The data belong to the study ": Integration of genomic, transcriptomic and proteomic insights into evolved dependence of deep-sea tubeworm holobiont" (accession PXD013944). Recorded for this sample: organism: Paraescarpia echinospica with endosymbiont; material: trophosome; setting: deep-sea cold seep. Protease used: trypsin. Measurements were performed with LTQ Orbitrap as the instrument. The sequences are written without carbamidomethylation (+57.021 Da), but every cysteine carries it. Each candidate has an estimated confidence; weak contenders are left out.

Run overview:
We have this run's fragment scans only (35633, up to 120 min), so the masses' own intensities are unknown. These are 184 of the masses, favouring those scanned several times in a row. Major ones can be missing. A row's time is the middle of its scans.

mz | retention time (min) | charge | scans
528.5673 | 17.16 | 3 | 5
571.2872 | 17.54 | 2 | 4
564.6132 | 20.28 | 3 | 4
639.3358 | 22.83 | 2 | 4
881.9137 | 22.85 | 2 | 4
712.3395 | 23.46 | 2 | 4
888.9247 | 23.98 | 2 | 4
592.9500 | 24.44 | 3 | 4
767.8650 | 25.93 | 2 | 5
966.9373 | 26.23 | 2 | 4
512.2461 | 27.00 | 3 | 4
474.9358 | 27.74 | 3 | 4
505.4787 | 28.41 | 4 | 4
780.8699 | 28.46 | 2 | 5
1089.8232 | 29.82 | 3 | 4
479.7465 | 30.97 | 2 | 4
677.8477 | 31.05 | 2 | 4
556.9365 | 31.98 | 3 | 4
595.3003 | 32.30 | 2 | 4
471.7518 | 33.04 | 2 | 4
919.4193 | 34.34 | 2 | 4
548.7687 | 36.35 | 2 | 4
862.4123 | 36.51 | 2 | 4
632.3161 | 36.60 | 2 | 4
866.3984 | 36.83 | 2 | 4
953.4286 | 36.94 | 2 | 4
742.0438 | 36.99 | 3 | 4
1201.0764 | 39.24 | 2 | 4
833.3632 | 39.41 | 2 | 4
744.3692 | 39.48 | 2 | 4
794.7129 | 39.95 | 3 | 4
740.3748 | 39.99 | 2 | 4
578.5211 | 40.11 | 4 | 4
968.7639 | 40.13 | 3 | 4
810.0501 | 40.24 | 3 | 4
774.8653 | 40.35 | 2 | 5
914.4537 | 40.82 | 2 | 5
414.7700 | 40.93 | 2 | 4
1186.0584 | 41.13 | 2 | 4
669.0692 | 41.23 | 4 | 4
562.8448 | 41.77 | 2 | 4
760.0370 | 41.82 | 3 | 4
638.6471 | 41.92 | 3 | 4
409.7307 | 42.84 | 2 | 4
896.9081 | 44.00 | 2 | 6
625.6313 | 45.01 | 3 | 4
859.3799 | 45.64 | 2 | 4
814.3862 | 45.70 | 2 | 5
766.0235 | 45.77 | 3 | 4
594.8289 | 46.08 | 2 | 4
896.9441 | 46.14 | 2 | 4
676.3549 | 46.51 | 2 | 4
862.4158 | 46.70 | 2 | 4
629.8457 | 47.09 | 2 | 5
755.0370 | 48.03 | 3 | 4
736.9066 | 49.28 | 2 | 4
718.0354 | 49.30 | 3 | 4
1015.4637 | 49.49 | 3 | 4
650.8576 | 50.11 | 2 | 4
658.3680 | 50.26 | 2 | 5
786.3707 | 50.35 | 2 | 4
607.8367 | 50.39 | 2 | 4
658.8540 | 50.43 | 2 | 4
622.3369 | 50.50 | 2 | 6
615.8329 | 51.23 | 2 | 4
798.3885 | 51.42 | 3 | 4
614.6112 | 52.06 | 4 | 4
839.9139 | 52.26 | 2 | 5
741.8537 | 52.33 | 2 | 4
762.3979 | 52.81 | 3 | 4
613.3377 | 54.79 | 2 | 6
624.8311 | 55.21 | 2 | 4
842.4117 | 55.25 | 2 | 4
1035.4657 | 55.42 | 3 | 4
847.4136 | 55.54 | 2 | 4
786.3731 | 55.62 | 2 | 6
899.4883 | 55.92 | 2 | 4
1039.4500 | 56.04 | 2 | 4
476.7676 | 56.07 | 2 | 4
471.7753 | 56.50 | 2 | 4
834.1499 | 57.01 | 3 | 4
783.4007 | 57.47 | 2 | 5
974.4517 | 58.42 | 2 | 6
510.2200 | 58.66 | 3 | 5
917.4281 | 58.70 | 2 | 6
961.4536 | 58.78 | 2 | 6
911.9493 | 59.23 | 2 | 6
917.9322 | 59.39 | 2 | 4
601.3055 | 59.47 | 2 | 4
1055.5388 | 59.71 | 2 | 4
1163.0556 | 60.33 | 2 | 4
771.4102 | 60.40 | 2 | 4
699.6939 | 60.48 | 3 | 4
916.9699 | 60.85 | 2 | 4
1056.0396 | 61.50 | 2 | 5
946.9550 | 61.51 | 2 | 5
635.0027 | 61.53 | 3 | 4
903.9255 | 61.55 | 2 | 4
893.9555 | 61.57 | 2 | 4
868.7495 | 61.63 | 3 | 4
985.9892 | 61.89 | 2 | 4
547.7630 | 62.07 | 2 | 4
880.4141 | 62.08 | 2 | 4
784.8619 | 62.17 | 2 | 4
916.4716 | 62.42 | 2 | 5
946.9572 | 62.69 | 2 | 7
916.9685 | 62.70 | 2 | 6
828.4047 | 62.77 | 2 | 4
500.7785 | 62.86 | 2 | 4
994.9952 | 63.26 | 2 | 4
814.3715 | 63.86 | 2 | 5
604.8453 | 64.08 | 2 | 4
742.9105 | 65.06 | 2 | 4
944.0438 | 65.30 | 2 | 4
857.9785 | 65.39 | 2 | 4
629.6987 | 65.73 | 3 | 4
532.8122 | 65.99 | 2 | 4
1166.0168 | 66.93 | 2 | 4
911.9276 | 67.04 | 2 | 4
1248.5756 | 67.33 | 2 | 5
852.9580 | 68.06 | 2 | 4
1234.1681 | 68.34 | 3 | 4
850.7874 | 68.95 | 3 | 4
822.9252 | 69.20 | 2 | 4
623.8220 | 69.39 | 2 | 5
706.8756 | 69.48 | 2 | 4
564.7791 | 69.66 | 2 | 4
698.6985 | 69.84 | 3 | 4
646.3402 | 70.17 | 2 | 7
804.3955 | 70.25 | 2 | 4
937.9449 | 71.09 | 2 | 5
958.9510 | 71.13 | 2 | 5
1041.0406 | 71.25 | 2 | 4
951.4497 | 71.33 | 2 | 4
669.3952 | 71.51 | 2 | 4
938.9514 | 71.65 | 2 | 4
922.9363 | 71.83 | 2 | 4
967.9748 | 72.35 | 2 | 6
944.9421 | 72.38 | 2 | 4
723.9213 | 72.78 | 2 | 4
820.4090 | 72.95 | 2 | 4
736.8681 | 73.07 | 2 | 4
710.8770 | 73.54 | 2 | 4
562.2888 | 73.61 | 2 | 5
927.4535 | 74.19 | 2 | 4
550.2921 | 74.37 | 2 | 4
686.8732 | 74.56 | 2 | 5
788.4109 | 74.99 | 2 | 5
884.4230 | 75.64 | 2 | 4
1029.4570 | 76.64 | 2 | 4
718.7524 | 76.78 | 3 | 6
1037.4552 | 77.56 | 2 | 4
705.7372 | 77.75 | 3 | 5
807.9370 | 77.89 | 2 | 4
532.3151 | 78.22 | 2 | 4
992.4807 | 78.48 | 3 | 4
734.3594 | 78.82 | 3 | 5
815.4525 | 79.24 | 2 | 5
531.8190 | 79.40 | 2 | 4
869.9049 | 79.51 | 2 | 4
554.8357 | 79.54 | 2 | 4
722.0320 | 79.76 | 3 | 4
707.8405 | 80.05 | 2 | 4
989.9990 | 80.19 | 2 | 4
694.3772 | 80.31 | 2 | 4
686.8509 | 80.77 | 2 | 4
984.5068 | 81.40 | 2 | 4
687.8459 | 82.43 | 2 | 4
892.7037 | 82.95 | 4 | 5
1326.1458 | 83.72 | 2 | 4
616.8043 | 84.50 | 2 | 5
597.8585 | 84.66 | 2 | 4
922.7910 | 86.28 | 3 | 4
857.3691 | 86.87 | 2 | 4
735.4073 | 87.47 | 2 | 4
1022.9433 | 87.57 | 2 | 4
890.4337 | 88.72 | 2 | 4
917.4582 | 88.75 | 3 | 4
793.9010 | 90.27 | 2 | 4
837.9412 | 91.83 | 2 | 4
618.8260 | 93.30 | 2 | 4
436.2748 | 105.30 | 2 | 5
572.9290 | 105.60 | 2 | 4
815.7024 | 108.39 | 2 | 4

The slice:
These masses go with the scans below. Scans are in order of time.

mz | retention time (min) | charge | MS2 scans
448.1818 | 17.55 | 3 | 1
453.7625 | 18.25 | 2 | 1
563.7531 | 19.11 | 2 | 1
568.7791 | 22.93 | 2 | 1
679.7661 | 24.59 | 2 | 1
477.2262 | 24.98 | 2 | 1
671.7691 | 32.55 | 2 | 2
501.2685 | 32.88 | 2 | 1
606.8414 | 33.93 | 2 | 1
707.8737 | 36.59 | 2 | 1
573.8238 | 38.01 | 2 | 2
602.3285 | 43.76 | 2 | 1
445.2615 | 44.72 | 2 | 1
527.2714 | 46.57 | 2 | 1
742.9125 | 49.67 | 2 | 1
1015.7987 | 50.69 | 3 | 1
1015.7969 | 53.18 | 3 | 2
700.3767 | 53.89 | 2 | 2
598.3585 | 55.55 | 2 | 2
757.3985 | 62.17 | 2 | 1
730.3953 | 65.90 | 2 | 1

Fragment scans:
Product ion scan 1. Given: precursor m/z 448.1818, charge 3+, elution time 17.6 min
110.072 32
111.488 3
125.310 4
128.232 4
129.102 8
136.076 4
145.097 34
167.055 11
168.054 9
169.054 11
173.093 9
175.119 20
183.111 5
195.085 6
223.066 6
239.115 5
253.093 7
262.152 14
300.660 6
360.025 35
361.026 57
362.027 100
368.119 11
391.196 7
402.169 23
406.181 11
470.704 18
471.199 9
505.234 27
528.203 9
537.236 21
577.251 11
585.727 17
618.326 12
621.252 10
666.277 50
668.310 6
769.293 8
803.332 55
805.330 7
Peak labels: y1 at 175.119; y3 at 406.181; y4 at 537.236; y5 at 666.277; y6 at 803.332; y6^2 at 402.169; y7^2 at 470.704; y8^2 at 528.203; y9^2 at 585.727; y10^2 at 621.252; b2 at 173.093; y3-17^2 at 195.085; a2 at 145.097; DH internal at 253.093; DDH internal at 368.119; imm. H at 110.072
Peptide matches:
1. TADDHHEMCAR (very high, 99%)

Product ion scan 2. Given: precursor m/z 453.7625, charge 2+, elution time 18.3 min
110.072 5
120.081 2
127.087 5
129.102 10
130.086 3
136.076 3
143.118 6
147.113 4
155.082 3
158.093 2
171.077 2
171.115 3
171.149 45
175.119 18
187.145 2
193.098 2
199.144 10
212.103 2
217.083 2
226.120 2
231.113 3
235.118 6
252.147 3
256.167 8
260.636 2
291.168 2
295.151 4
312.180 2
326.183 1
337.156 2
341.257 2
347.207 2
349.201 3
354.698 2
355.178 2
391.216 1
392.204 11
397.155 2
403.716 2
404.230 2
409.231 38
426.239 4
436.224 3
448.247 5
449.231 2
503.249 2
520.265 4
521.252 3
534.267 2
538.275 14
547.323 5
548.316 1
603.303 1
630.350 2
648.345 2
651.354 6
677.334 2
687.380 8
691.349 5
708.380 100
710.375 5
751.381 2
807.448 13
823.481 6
Peak labels: y1 at 175.119; y2 at 312.180; y3 at 409.231; y4 at 538.275; y5 at 651.354; y5^2 at 326.183; y6 at 708.380; y6^2 at 354.698; y7 at 807.448; y7^2 at 404.230; b2 at 199.144; b3 at 256.167; y1-17 at 158.093; y2-17 at 295.151; y3-17 at 392.204; y4-18 at 520.265; y4-17 at 521.252; y4-18^2 at 260.636; y6-17 at 691.349; a2 at 171.149; PH internal at 235.118; imm. H at 110.072
Peptide matches:
1. VVGIEPHR (very high, 99%)

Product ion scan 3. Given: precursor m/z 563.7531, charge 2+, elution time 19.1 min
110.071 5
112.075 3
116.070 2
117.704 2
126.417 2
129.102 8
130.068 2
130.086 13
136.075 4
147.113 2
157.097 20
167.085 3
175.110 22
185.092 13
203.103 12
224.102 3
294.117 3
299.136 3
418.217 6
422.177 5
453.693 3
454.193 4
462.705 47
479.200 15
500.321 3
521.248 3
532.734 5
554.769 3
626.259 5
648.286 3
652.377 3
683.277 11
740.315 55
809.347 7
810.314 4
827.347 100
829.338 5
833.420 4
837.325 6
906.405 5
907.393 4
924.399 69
Peak labels: y3 at 422.177; y4 at 479.200; y7 at 740.315; y8 at 827.347; y9 at 924.399; y9^2 at 462.705; b2 at 203.103; y8-18 at 809.347; y8-17 at 810.314; y9-18^2 at 453.693; y9-17^2 at 454.193; b2-18 at 185.092; a2 at 175.110; PSGG internal at 299.136
Peptide matches:
1. TTPSGGFGSCR (very high, 99%)

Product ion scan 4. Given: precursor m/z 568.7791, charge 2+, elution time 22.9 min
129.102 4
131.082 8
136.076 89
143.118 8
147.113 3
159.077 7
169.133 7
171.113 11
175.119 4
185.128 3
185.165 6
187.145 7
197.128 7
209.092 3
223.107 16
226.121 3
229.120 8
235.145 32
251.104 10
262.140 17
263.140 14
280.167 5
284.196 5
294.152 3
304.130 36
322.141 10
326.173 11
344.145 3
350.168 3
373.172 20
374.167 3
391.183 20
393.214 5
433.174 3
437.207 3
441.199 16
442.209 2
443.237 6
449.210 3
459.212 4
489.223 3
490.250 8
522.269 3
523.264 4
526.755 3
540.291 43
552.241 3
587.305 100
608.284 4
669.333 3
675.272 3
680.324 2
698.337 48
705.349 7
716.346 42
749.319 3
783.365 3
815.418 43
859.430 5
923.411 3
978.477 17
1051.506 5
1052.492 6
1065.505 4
Peak labels: y1 at 147.113; y2 at 262.140; y3 at 391.183; y4 at 490.250; y5 at 587.305; y5^2 at 294.152; y6 at 716.346; y7 at 815.418; y8 at 978.477; y9 at 1065.505; b2 at 159.077; b3 at 322.141; y1-18 at 129.102; y3-18 at 373.172; y6-18 at 698.337; y6-17^2 at 350.168; b3-18 at 304.130; a2 at 131.082; PV-28 internal at 169.133; PV internal at 197.128; SY-28 internal at 223.107; VE internal at 229.120; YV-28 internal at 235.145; SY internal at 251.104; YV internal at 263.140; VEP internal at 326.173; VED internal at 344.145; PVED internal at 441.199; imm. Y at 136.076
Peptide matches:
1. ASYVEPVEDK (very high, 99%)

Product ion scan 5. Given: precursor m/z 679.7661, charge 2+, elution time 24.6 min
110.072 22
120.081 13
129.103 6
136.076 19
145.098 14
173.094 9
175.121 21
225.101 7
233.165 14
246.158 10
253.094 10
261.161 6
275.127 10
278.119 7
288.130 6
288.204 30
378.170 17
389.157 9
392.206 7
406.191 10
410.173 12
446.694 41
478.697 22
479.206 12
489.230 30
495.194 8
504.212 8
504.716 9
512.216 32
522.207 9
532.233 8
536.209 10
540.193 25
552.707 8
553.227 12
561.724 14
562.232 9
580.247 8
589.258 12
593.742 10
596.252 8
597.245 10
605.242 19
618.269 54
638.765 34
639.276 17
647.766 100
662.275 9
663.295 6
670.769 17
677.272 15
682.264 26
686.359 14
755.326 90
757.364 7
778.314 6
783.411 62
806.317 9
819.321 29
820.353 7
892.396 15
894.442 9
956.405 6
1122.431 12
Compared with scan 1, this peptide measures about 15.99 Da heavier. Recurring here: scan 1's b2, y1 and y3. Moved by the same mass, divided by the ion's charge: scan 1's y4 to 553.227, y5 to 682.264, y6 to 819.321, y6^2 to 410.173, y7^2 to 478.697.
Peak labels: y1 at 175.121; y2 at 246.158; y3 at 406.191; y4 at 553.227; y5 at 682.264; y6 at 819.321; y6^2 at 410.173; y7 at 956.405; y7^2 at 478.697; y8^2 at 536.209; b2 at 173.094; b6 at 677.272; b7 at 806.317; y3-17 at 389.157; y4-64 at 489.230; y5-64 at 618.269; y6-64^2 at 378.170; y7-64 at 892.396; y8-64^2 at 504.212; b5-18 at 522.207; a2 at 145.098; a7 at 778.314; precursor-18^2 at 670.769; imm. H at 110.072; y8-64^2 iso1 at 504.716
Peptide matches:
1. TADDHHEM(ox)CAR (very high, 99%)

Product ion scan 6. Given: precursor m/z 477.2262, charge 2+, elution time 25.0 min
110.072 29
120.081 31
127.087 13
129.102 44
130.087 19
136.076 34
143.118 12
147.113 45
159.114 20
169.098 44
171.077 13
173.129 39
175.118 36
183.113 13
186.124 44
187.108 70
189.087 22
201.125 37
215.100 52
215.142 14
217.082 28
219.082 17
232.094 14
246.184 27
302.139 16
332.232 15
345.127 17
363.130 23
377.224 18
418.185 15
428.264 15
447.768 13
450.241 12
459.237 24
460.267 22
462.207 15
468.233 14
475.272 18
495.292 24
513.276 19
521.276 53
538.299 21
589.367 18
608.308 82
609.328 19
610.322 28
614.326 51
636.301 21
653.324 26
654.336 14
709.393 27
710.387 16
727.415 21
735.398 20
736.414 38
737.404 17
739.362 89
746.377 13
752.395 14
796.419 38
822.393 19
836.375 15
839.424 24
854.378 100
Peak labels: y1 at 147.113; y2 at 246.184; y3 at 377.224; y5 at 521.276; y6 at 608.308; y7 at 739.362; y8 at 854.378; b2 at 215.100; y1-18 at 129.102; y1-17 at 130.087; y8-18 at 836.375; a2 at 187.108; SGS internal at 232.094
Peptide matches:
1. VDMSGSMVK (very high, 99%)

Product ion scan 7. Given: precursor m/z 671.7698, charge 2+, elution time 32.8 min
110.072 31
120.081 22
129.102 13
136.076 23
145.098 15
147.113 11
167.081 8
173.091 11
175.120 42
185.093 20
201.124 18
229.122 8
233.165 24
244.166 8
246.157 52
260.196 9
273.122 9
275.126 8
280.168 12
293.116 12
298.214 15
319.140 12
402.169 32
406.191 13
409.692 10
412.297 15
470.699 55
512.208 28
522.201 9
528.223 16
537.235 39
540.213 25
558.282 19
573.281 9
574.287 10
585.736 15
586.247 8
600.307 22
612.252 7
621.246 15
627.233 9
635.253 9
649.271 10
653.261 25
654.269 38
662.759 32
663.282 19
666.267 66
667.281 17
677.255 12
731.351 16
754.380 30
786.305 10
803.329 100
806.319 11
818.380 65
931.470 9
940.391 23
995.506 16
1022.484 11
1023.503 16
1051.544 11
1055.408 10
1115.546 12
Same neutral mass as scan 1, in a different charge state, but 15 min later. Shared peaks include that scan's y1, y3, y4, y5, y6, y6^2, y7^2 and y10^2.
Peak labels: y1 at 175.120; y2 at 246.157; y3 at 406.191; y4 at 537.235; y5 at 666.267; y6 at 803.329; y6^2 at 402.169; y7 at 940.391; y7^2 at 470.699; y8 at 1055.408; y10^2 at 621.246; b2 at 173.091; b5 at 540.213; b6 at 677.255; b7 at 806.319; y6-17 at 786.305; b5-18 at 522.201; a2 at 145.098; a5 at 512.208; a6 at 649.271; precursor-18^2 at 662.759; HH internal at 275.126; imm. H at 110.072
Peptide matches:
1. TADDHHEMCAR (very high, 99%)

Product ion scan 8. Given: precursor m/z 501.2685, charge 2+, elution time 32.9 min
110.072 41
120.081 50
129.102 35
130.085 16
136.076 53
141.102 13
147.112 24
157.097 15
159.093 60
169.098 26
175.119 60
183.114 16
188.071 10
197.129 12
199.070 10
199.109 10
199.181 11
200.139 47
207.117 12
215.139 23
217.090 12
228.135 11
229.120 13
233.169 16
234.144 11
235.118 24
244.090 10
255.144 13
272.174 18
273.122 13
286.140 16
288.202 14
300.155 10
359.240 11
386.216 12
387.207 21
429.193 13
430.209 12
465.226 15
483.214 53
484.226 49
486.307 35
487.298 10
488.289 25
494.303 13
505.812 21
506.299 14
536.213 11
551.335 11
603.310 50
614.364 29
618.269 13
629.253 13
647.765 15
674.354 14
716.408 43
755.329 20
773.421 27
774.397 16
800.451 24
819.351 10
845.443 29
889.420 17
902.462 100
Peak labels: y1 at 175.119; y2 at 288.202; y3 at 359.240; y4 at 488.289; y5 at 603.310; y6 at 716.408; y7 at 845.443; y8 at 902.462; b2 at 157.097; b3 at 286.140; a2 at 129.102; GEL internal at 300.155
Peptide matches:
1. VGELDEAIR (very high, 99%)

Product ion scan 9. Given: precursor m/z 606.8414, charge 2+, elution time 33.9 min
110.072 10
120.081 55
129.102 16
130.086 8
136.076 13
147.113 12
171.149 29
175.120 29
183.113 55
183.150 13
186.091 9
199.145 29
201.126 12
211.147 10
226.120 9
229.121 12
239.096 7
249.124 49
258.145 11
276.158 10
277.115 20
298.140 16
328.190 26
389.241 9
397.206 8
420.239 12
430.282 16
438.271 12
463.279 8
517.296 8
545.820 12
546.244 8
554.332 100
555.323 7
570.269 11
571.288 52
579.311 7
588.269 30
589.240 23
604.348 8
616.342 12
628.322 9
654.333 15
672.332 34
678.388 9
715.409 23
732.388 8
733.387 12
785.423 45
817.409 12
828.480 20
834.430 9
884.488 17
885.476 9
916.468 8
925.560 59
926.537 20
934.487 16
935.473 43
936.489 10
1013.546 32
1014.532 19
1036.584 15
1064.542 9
Peak labels: y1 at 175.120; y5 at 571.288; y6 at 672.332; y7 at 785.423; y8 at 884.488; y9 at 1013.546; b2 at 199.145; b3 at 328.190; y6-18 at 654.333; a2 at 171.149
Peptide matches:
1. VVEVLTPSPDR with an M+1 precursor (very high, 99%)

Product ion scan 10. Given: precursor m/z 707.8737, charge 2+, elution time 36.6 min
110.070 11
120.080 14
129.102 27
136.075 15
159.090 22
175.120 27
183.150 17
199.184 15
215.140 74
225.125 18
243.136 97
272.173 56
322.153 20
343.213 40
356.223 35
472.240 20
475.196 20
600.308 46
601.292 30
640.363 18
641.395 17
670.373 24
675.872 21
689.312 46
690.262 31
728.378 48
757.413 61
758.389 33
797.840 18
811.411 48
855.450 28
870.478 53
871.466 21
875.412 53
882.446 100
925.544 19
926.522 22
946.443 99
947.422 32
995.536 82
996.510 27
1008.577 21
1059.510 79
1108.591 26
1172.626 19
Peak labels: y1 at 175.120; y2 at 272.173; y3 at 343.213; y5 at 600.308; y6 at 728.378; y7 at 875.412; y8 at 946.443; y9 at 1059.510; y10 at 1172.626; b2 at 243.136; b3 at 356.223; y7-64 at 811.411; y8-64 at 882.446; y9-64 at 995.536; b2-18 at 225.125; a2 at 215.140
Peptide matches:
1. ELILAM(ox)QQEAPR (very high, 99%)

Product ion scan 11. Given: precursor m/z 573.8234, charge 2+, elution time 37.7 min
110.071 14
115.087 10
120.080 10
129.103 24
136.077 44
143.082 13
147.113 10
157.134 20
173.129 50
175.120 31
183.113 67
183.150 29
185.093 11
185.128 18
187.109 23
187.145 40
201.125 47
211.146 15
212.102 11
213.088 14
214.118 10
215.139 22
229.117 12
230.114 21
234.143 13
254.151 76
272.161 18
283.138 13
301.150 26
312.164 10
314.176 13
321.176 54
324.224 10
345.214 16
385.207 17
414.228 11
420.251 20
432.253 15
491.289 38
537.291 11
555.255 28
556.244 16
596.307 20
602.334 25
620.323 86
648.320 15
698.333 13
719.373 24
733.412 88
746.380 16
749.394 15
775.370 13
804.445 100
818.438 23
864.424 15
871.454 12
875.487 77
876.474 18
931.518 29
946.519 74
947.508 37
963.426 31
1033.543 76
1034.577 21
Peak labels: y1 at 147.113; y2 at 234.143; y3 at 321.176; y4 at 420.251; y5 at 491.289; y6 at 620.323; y7 at 733.412; y8 at 804.445; y9 at 875.487; y10 at 946.519; y11 at 1033.543; b2 at 201.125; b3 at 272.161; b5 at 414.228; y1-18 at 129.103; b2-18 at 183.113; b3-18 at 254.151; a2 at 173.129; AA-28 internal at 115.087; AA internal at 143.082; AI-28 internal at 157.134; AI internal at 185.128; VS internal at 187.109; SAA-18 internal at 212.102; AAA internal at 214.118; SAA internal at 230.114; SAAA internal at 301.150; AAIE internal at 385.207
Peptide matches:
1. LSAAAIEAVSSK (very high, 99%)

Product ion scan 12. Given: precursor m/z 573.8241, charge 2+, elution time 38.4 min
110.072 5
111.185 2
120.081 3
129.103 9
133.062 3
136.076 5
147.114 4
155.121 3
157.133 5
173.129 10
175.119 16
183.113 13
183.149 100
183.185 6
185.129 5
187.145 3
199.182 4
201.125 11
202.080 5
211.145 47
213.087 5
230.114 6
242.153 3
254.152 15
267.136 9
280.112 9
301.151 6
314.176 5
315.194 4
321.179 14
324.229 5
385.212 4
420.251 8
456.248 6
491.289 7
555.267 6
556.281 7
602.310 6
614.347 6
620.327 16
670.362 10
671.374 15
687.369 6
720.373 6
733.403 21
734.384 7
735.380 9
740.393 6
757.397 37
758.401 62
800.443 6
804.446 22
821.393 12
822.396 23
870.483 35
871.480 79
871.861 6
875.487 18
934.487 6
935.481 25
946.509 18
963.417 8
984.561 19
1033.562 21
The same precursor as scan 11. Shared peaks include scan 11's y4, y5, y6, y7, y8, y9, y10 and y11.
Peak labels: y1 at 147.114; y3 at 321.179; y4 at 420.251; y5 at 491.289; y6 at 620.327; y7 at 733.403; y8 at 804.446; y9 at 875.487; y10 at 946.509; y11 at 1033.562; b2 at 201.125; y1-18 at 129.103; y6-18 at 602.310; b2-18 at 183.113; b3-18 at 254.152; a2 at 173.129; SAA internal at 230.114; SAAA internal at 301.151; AAIE internal at 385.212
Peptide matches:
1. LSAAAIEAVSSK (very high, 99%)

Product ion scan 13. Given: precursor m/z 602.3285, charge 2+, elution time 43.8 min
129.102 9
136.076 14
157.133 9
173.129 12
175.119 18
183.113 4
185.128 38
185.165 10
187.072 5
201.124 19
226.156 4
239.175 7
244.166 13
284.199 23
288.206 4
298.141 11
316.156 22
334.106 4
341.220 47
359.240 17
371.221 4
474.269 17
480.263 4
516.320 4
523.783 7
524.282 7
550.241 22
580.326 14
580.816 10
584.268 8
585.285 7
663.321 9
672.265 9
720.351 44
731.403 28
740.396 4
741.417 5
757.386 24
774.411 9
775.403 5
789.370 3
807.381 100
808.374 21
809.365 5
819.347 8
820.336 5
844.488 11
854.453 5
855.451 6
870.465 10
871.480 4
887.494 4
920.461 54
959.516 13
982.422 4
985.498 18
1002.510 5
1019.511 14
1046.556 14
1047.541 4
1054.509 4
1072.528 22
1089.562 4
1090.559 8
Peak labels: y1 at 175.119; y5 at 550.241; y6 at 663.321; y7 at 720.351; y8 at 807.381; y9 at 920.461; y10 at 1019.511; y11 at 1090.559; b2 at 185.128; b3 at 284.199; b9 at 871.480; y3-17 at 316.156; y8-18 at 789.370; y10-17 at 1002.510; a2 at 157.133; IS-28 internal at 173.129; IS-18 internal at 183.113; IS internal at 201.124
Peptide matches:
1. LAVISGIGCTGR (very high, 99%)

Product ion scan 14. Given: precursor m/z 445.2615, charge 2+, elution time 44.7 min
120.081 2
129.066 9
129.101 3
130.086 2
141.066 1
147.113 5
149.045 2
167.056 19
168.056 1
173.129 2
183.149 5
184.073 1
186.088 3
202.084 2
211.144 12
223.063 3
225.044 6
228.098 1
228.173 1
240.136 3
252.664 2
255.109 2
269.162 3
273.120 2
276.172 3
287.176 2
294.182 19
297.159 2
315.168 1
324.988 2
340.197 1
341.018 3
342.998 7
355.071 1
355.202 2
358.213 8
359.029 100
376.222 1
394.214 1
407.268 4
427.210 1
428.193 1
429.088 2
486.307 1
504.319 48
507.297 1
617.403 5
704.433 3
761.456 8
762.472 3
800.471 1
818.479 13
Peak labels: y1 at 147.113; y2 at 294.182; y3 at 407.268; y4 at 504.319; y4^2 at 252.664; y5 at 617.403; y6 at 704.433; y7 at 761.456; y8 at 818.479; b2 at 129.066; b3 at 186.088; b4 at 273.120; y1-18 at 129.101; y1-17 at 130.086; y2-18 at 276.172; y4-18 at 486.307; y8-18 at 800.471; b4-18 at 255.109; GGS-18 internal at 184.073; GGS internal at 202.084; GGSL internal at 315.168; PLF internal at 358.213; imm. F at 120.081
Peptide matches:
1. AGGSLPLFK (very high, 99%)

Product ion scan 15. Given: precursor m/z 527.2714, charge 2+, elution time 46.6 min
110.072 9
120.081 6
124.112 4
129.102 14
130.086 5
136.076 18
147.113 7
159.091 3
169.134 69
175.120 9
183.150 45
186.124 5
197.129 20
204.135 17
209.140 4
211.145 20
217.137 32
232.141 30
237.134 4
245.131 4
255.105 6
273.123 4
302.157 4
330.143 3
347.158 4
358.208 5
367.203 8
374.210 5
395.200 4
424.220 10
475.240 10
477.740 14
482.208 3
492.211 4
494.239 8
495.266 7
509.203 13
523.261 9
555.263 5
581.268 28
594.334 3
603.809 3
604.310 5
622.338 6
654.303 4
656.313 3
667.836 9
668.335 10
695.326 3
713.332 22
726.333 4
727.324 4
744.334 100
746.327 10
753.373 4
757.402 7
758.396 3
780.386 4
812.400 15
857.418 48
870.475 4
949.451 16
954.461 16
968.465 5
Peak labels: y1 at 175.120; y2 at 232.141; y4 at 494.239; y5 at 581.268; y6 at 744.334; y7 at 857.418; y8^2 at 477.740; b2 at 197.129; y3-17 at 330.143; a2 at 169.134; PI-28 internal at 183.150; PI internal at 211.145; PIY internal at 374.210; imm. F at 120.081; imm. Y at 136.076
Peptide matches:
1. VPIYSFDGR (very high, 99%)

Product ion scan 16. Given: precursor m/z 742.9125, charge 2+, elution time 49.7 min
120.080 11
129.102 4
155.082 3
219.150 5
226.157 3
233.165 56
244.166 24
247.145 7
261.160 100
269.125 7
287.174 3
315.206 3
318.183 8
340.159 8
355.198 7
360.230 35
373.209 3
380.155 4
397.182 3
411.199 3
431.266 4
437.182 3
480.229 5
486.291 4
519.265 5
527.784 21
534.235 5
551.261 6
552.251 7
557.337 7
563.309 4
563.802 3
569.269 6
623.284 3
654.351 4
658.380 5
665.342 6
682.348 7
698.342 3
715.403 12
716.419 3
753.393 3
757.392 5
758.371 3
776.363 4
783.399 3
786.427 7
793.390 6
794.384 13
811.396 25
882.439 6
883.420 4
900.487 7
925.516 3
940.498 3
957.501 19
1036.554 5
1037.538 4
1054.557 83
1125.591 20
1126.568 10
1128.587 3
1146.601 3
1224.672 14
Peak labels: y2 at 244.166; y3 at 373.209; y4 at 486.291; y5 at 557.337; y6 at 658.380; y7 at 715.403; y8 at 786.427; y9 at 900.487; y10 at 957.501; y11 at 1054.557; y11^2 at 527.784; y12 at 1125.591; y12^2 at 563.309; y13 at 1224.672; b2 at 261.160; b3 at 360.230; b4 at 431.266; y1-18 at 129.102; y2-18 at 226.157; y3-18 at 355.198; y11-18 at 1036.554; y11-17 at 1037.538; y11-17^2 at 519.265; b7-17 at 682.348; b8-17 at 753.393; a2 at 233.165; PG internal at 155.082; FV-28 internal at 219.150; FV internal at 247.145; PGN internal at 269.125; FVA internal at 318.183; PGNAG internal at 397.182; imm. F at 120.080
Peptide matches:
1. IFVAPGNAGTALEPK (very high, 99%)

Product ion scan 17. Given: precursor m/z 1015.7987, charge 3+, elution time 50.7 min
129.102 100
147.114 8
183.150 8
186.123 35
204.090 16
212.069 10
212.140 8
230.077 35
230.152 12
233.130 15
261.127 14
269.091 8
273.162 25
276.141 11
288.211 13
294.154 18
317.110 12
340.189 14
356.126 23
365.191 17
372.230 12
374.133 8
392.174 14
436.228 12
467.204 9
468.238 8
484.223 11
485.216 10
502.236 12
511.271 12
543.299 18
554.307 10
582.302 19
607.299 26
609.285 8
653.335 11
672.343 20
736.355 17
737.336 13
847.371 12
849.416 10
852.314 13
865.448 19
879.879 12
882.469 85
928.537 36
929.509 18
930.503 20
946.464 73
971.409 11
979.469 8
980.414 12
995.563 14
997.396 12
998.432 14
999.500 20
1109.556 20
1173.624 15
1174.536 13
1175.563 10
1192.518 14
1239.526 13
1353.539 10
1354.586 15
Peak labels: y1 at 147.114; y3 at 365.191; y4 at 436.228; y6 at 607.299; y8 at 849.416; y9 at 946.464; b2 at 230.077; b3 at 317.110; b4 at 374.133; b5 at 502.236; b9 at 980.414; b12 at 1353.539; y1-18 at 129.102; y2-17 at 261.127; b2-18 at 212.069; b4-18 at 356.126; b5-18 at 484.223; b22-17^2 at 1239.526; PLE internal at 340.189
Peptide matches:
1. DNSGKPYMSEEDM(ox)KEIDLPLEGNASMK with an M+1 precursor (high, 85%)

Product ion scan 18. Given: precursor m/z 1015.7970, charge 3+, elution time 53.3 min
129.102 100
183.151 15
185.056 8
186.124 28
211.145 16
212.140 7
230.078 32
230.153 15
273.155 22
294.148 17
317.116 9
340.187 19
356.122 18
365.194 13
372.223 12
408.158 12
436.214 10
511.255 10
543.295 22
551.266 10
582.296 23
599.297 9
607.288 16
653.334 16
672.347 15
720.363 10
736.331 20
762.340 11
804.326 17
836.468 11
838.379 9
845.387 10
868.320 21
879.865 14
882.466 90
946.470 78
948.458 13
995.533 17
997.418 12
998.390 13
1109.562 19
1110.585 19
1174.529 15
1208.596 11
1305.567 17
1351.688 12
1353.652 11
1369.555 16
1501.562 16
Peak labels: y6 at 607.288; y7 at 736.331; y9 at 946.470; b2 at 230.078; b7 at 762.340; y1-18 at 129.102; b4-18 at 356.122; SGK internal at 273.155; PLE internal at 340.187; PLEGN internal at 511.255
Peptide matches:
1. DNSGKPYMSEEDM(ox)KEIDLPLEGNASMK with an M+1 precursor (low, 45%)
2. DNSGKPYM(ox)SEEDMKEIDLPLEGNASMK with an M+1 precursor (low, 40%)

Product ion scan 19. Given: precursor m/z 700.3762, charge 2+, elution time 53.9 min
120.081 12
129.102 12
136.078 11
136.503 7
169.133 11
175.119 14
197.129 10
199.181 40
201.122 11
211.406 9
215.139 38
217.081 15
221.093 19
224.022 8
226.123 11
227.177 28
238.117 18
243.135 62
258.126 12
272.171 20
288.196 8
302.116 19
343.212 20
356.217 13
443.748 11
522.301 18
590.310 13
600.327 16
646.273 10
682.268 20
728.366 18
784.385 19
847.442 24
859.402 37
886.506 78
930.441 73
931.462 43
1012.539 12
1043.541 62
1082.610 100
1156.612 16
Peak labels: y1 at 175.119; y2 at 272.171; y3 at 343.212; y6 at 728.366; y7 at 859.402; y8 at 930.441; y9 at 1043.541; y10 at 1156.612; b2 at 243.135; b3 at 356.217; a2 at 215.139
Peptide matches:
1. ELILAMQQEAPR with an M+1 precursor (very high, 98%)

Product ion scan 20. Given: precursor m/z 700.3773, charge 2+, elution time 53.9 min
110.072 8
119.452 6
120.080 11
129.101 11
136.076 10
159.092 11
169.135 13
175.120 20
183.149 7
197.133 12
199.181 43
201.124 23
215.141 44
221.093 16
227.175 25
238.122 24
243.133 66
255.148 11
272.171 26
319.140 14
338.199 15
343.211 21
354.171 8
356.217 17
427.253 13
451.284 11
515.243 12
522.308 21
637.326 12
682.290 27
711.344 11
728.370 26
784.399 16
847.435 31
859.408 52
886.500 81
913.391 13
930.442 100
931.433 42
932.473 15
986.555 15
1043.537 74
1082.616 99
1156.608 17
Peak labels: y1 at 175.120; y2 at 272.171; y3 at 343.211; y6 at 728.370; y7 at 859.408; y8 at 930.442; y9 at 1043.537; y10 at 1156.608; b2 at 243.133; b3 at 356.217; y2-17 at 255.148; y6-17 at 711.344; b4-18 at 451.284; a2 at 215.141; LI-28 internal at 199.181; LI internal at 227.175
Peptide matches:
1. ELILAMQQEAPR with an M+1 precursor (very high, 99%)

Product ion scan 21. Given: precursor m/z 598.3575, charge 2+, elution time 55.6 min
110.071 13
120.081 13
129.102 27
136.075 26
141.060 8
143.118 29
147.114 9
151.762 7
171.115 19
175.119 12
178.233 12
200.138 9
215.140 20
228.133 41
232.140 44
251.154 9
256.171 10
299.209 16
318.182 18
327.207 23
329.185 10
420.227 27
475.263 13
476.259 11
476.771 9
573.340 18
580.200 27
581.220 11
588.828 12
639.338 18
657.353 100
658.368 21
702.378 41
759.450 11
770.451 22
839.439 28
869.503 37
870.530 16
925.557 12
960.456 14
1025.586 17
Peak labels: y1 at 147.114; y3 at 318.182; y6 at 657.353; y6^2 at 329.185; y7 at 770.451; y8 at 869.503; y10 at 1025.586; b2 at 171.115; b3 at 228.133; b4 at 327.207; y1-18 at 129.102; y6-18 at 639.338; a2 at 143.118; a3 at 200.138; a4 at 299.209; VGV internal at 256.171
Peptide matches:
1. AVGVVLPELNGK (very high, 99%)

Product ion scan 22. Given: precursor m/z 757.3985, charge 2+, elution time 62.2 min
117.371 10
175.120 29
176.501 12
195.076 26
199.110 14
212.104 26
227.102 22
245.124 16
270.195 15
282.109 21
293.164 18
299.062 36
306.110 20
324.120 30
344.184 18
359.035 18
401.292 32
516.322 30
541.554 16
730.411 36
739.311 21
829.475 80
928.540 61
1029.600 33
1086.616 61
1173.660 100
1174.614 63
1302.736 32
Peak labels: y1 at 175.120; y3 at 401.292; y4 at 516.322; y6 at 730.411; y7 at 829.475; y8 at 928.540; y9 at 1029.600; y10 at 1086.616; y11 at 1173.660; b2 at 212.104; y2-18 at 270.195; b2-17 at 195.076; b3-17 at 324.120; PE-28 internal at 199.110; PE internal at 227.102
Peptide matches:
1. NPESGTVVVDN(deam)LIR (very high, 98%)

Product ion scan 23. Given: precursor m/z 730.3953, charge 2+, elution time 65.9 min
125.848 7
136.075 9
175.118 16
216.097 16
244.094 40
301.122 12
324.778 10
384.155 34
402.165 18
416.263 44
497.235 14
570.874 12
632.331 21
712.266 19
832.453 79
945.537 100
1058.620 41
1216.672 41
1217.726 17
Peak labels: y1 at 175.118; y4 at 416.263; y6 at 632.331; y8 at 832.453; y9 at 945.537; y10 at 1058.620; y12 at 1216.672; b2 at 244.094; b4 at 402.165; b4-18 at 384.155; b5-18 at 497.235; a2 at 216.097
Peptide matches:
1. NEGTIISLTDGIAR (very high, 99%)

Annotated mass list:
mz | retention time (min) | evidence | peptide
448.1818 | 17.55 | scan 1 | TADDHHEMCAR
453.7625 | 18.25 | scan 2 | VVGIEPHR
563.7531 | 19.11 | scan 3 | TTPSGGFGSCR
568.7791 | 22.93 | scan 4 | ASYVEPVEDK
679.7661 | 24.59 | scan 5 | TADDHHEM(ox)CAR
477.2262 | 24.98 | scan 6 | VDMSGSMVK
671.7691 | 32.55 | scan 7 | TADDHHEMCAR
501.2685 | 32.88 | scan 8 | VGELDEAIR
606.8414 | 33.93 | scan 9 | VVEVLTPSPDR with an M+1 precursor
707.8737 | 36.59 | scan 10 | ELILAM(ox)QQEAPR
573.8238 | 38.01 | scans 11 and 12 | LSAAAIEAVSSK
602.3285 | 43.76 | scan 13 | LAVISGIGCTGR
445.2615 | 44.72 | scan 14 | AGGSLPLFK
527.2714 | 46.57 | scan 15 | VPIYSFDGR
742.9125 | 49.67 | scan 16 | IFVAPGNAGTALEPK
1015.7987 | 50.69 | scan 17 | DNSGKPYMSEEDM(ox)KEIDLPLEGNASMK with an M+1 precursor
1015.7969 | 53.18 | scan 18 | DNSGKPYMSEEDM(ox)KEIDLPLEGNASMK with an M+1 precursor (site uncertain)
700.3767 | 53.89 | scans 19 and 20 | ELILAMQQEAPR with an M+1 precursor
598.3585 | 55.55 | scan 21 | AVGVVLPELNGK
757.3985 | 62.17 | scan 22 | NPESGTVVVDN(deam)LIR
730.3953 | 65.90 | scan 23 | NEGTIISLTDGIAR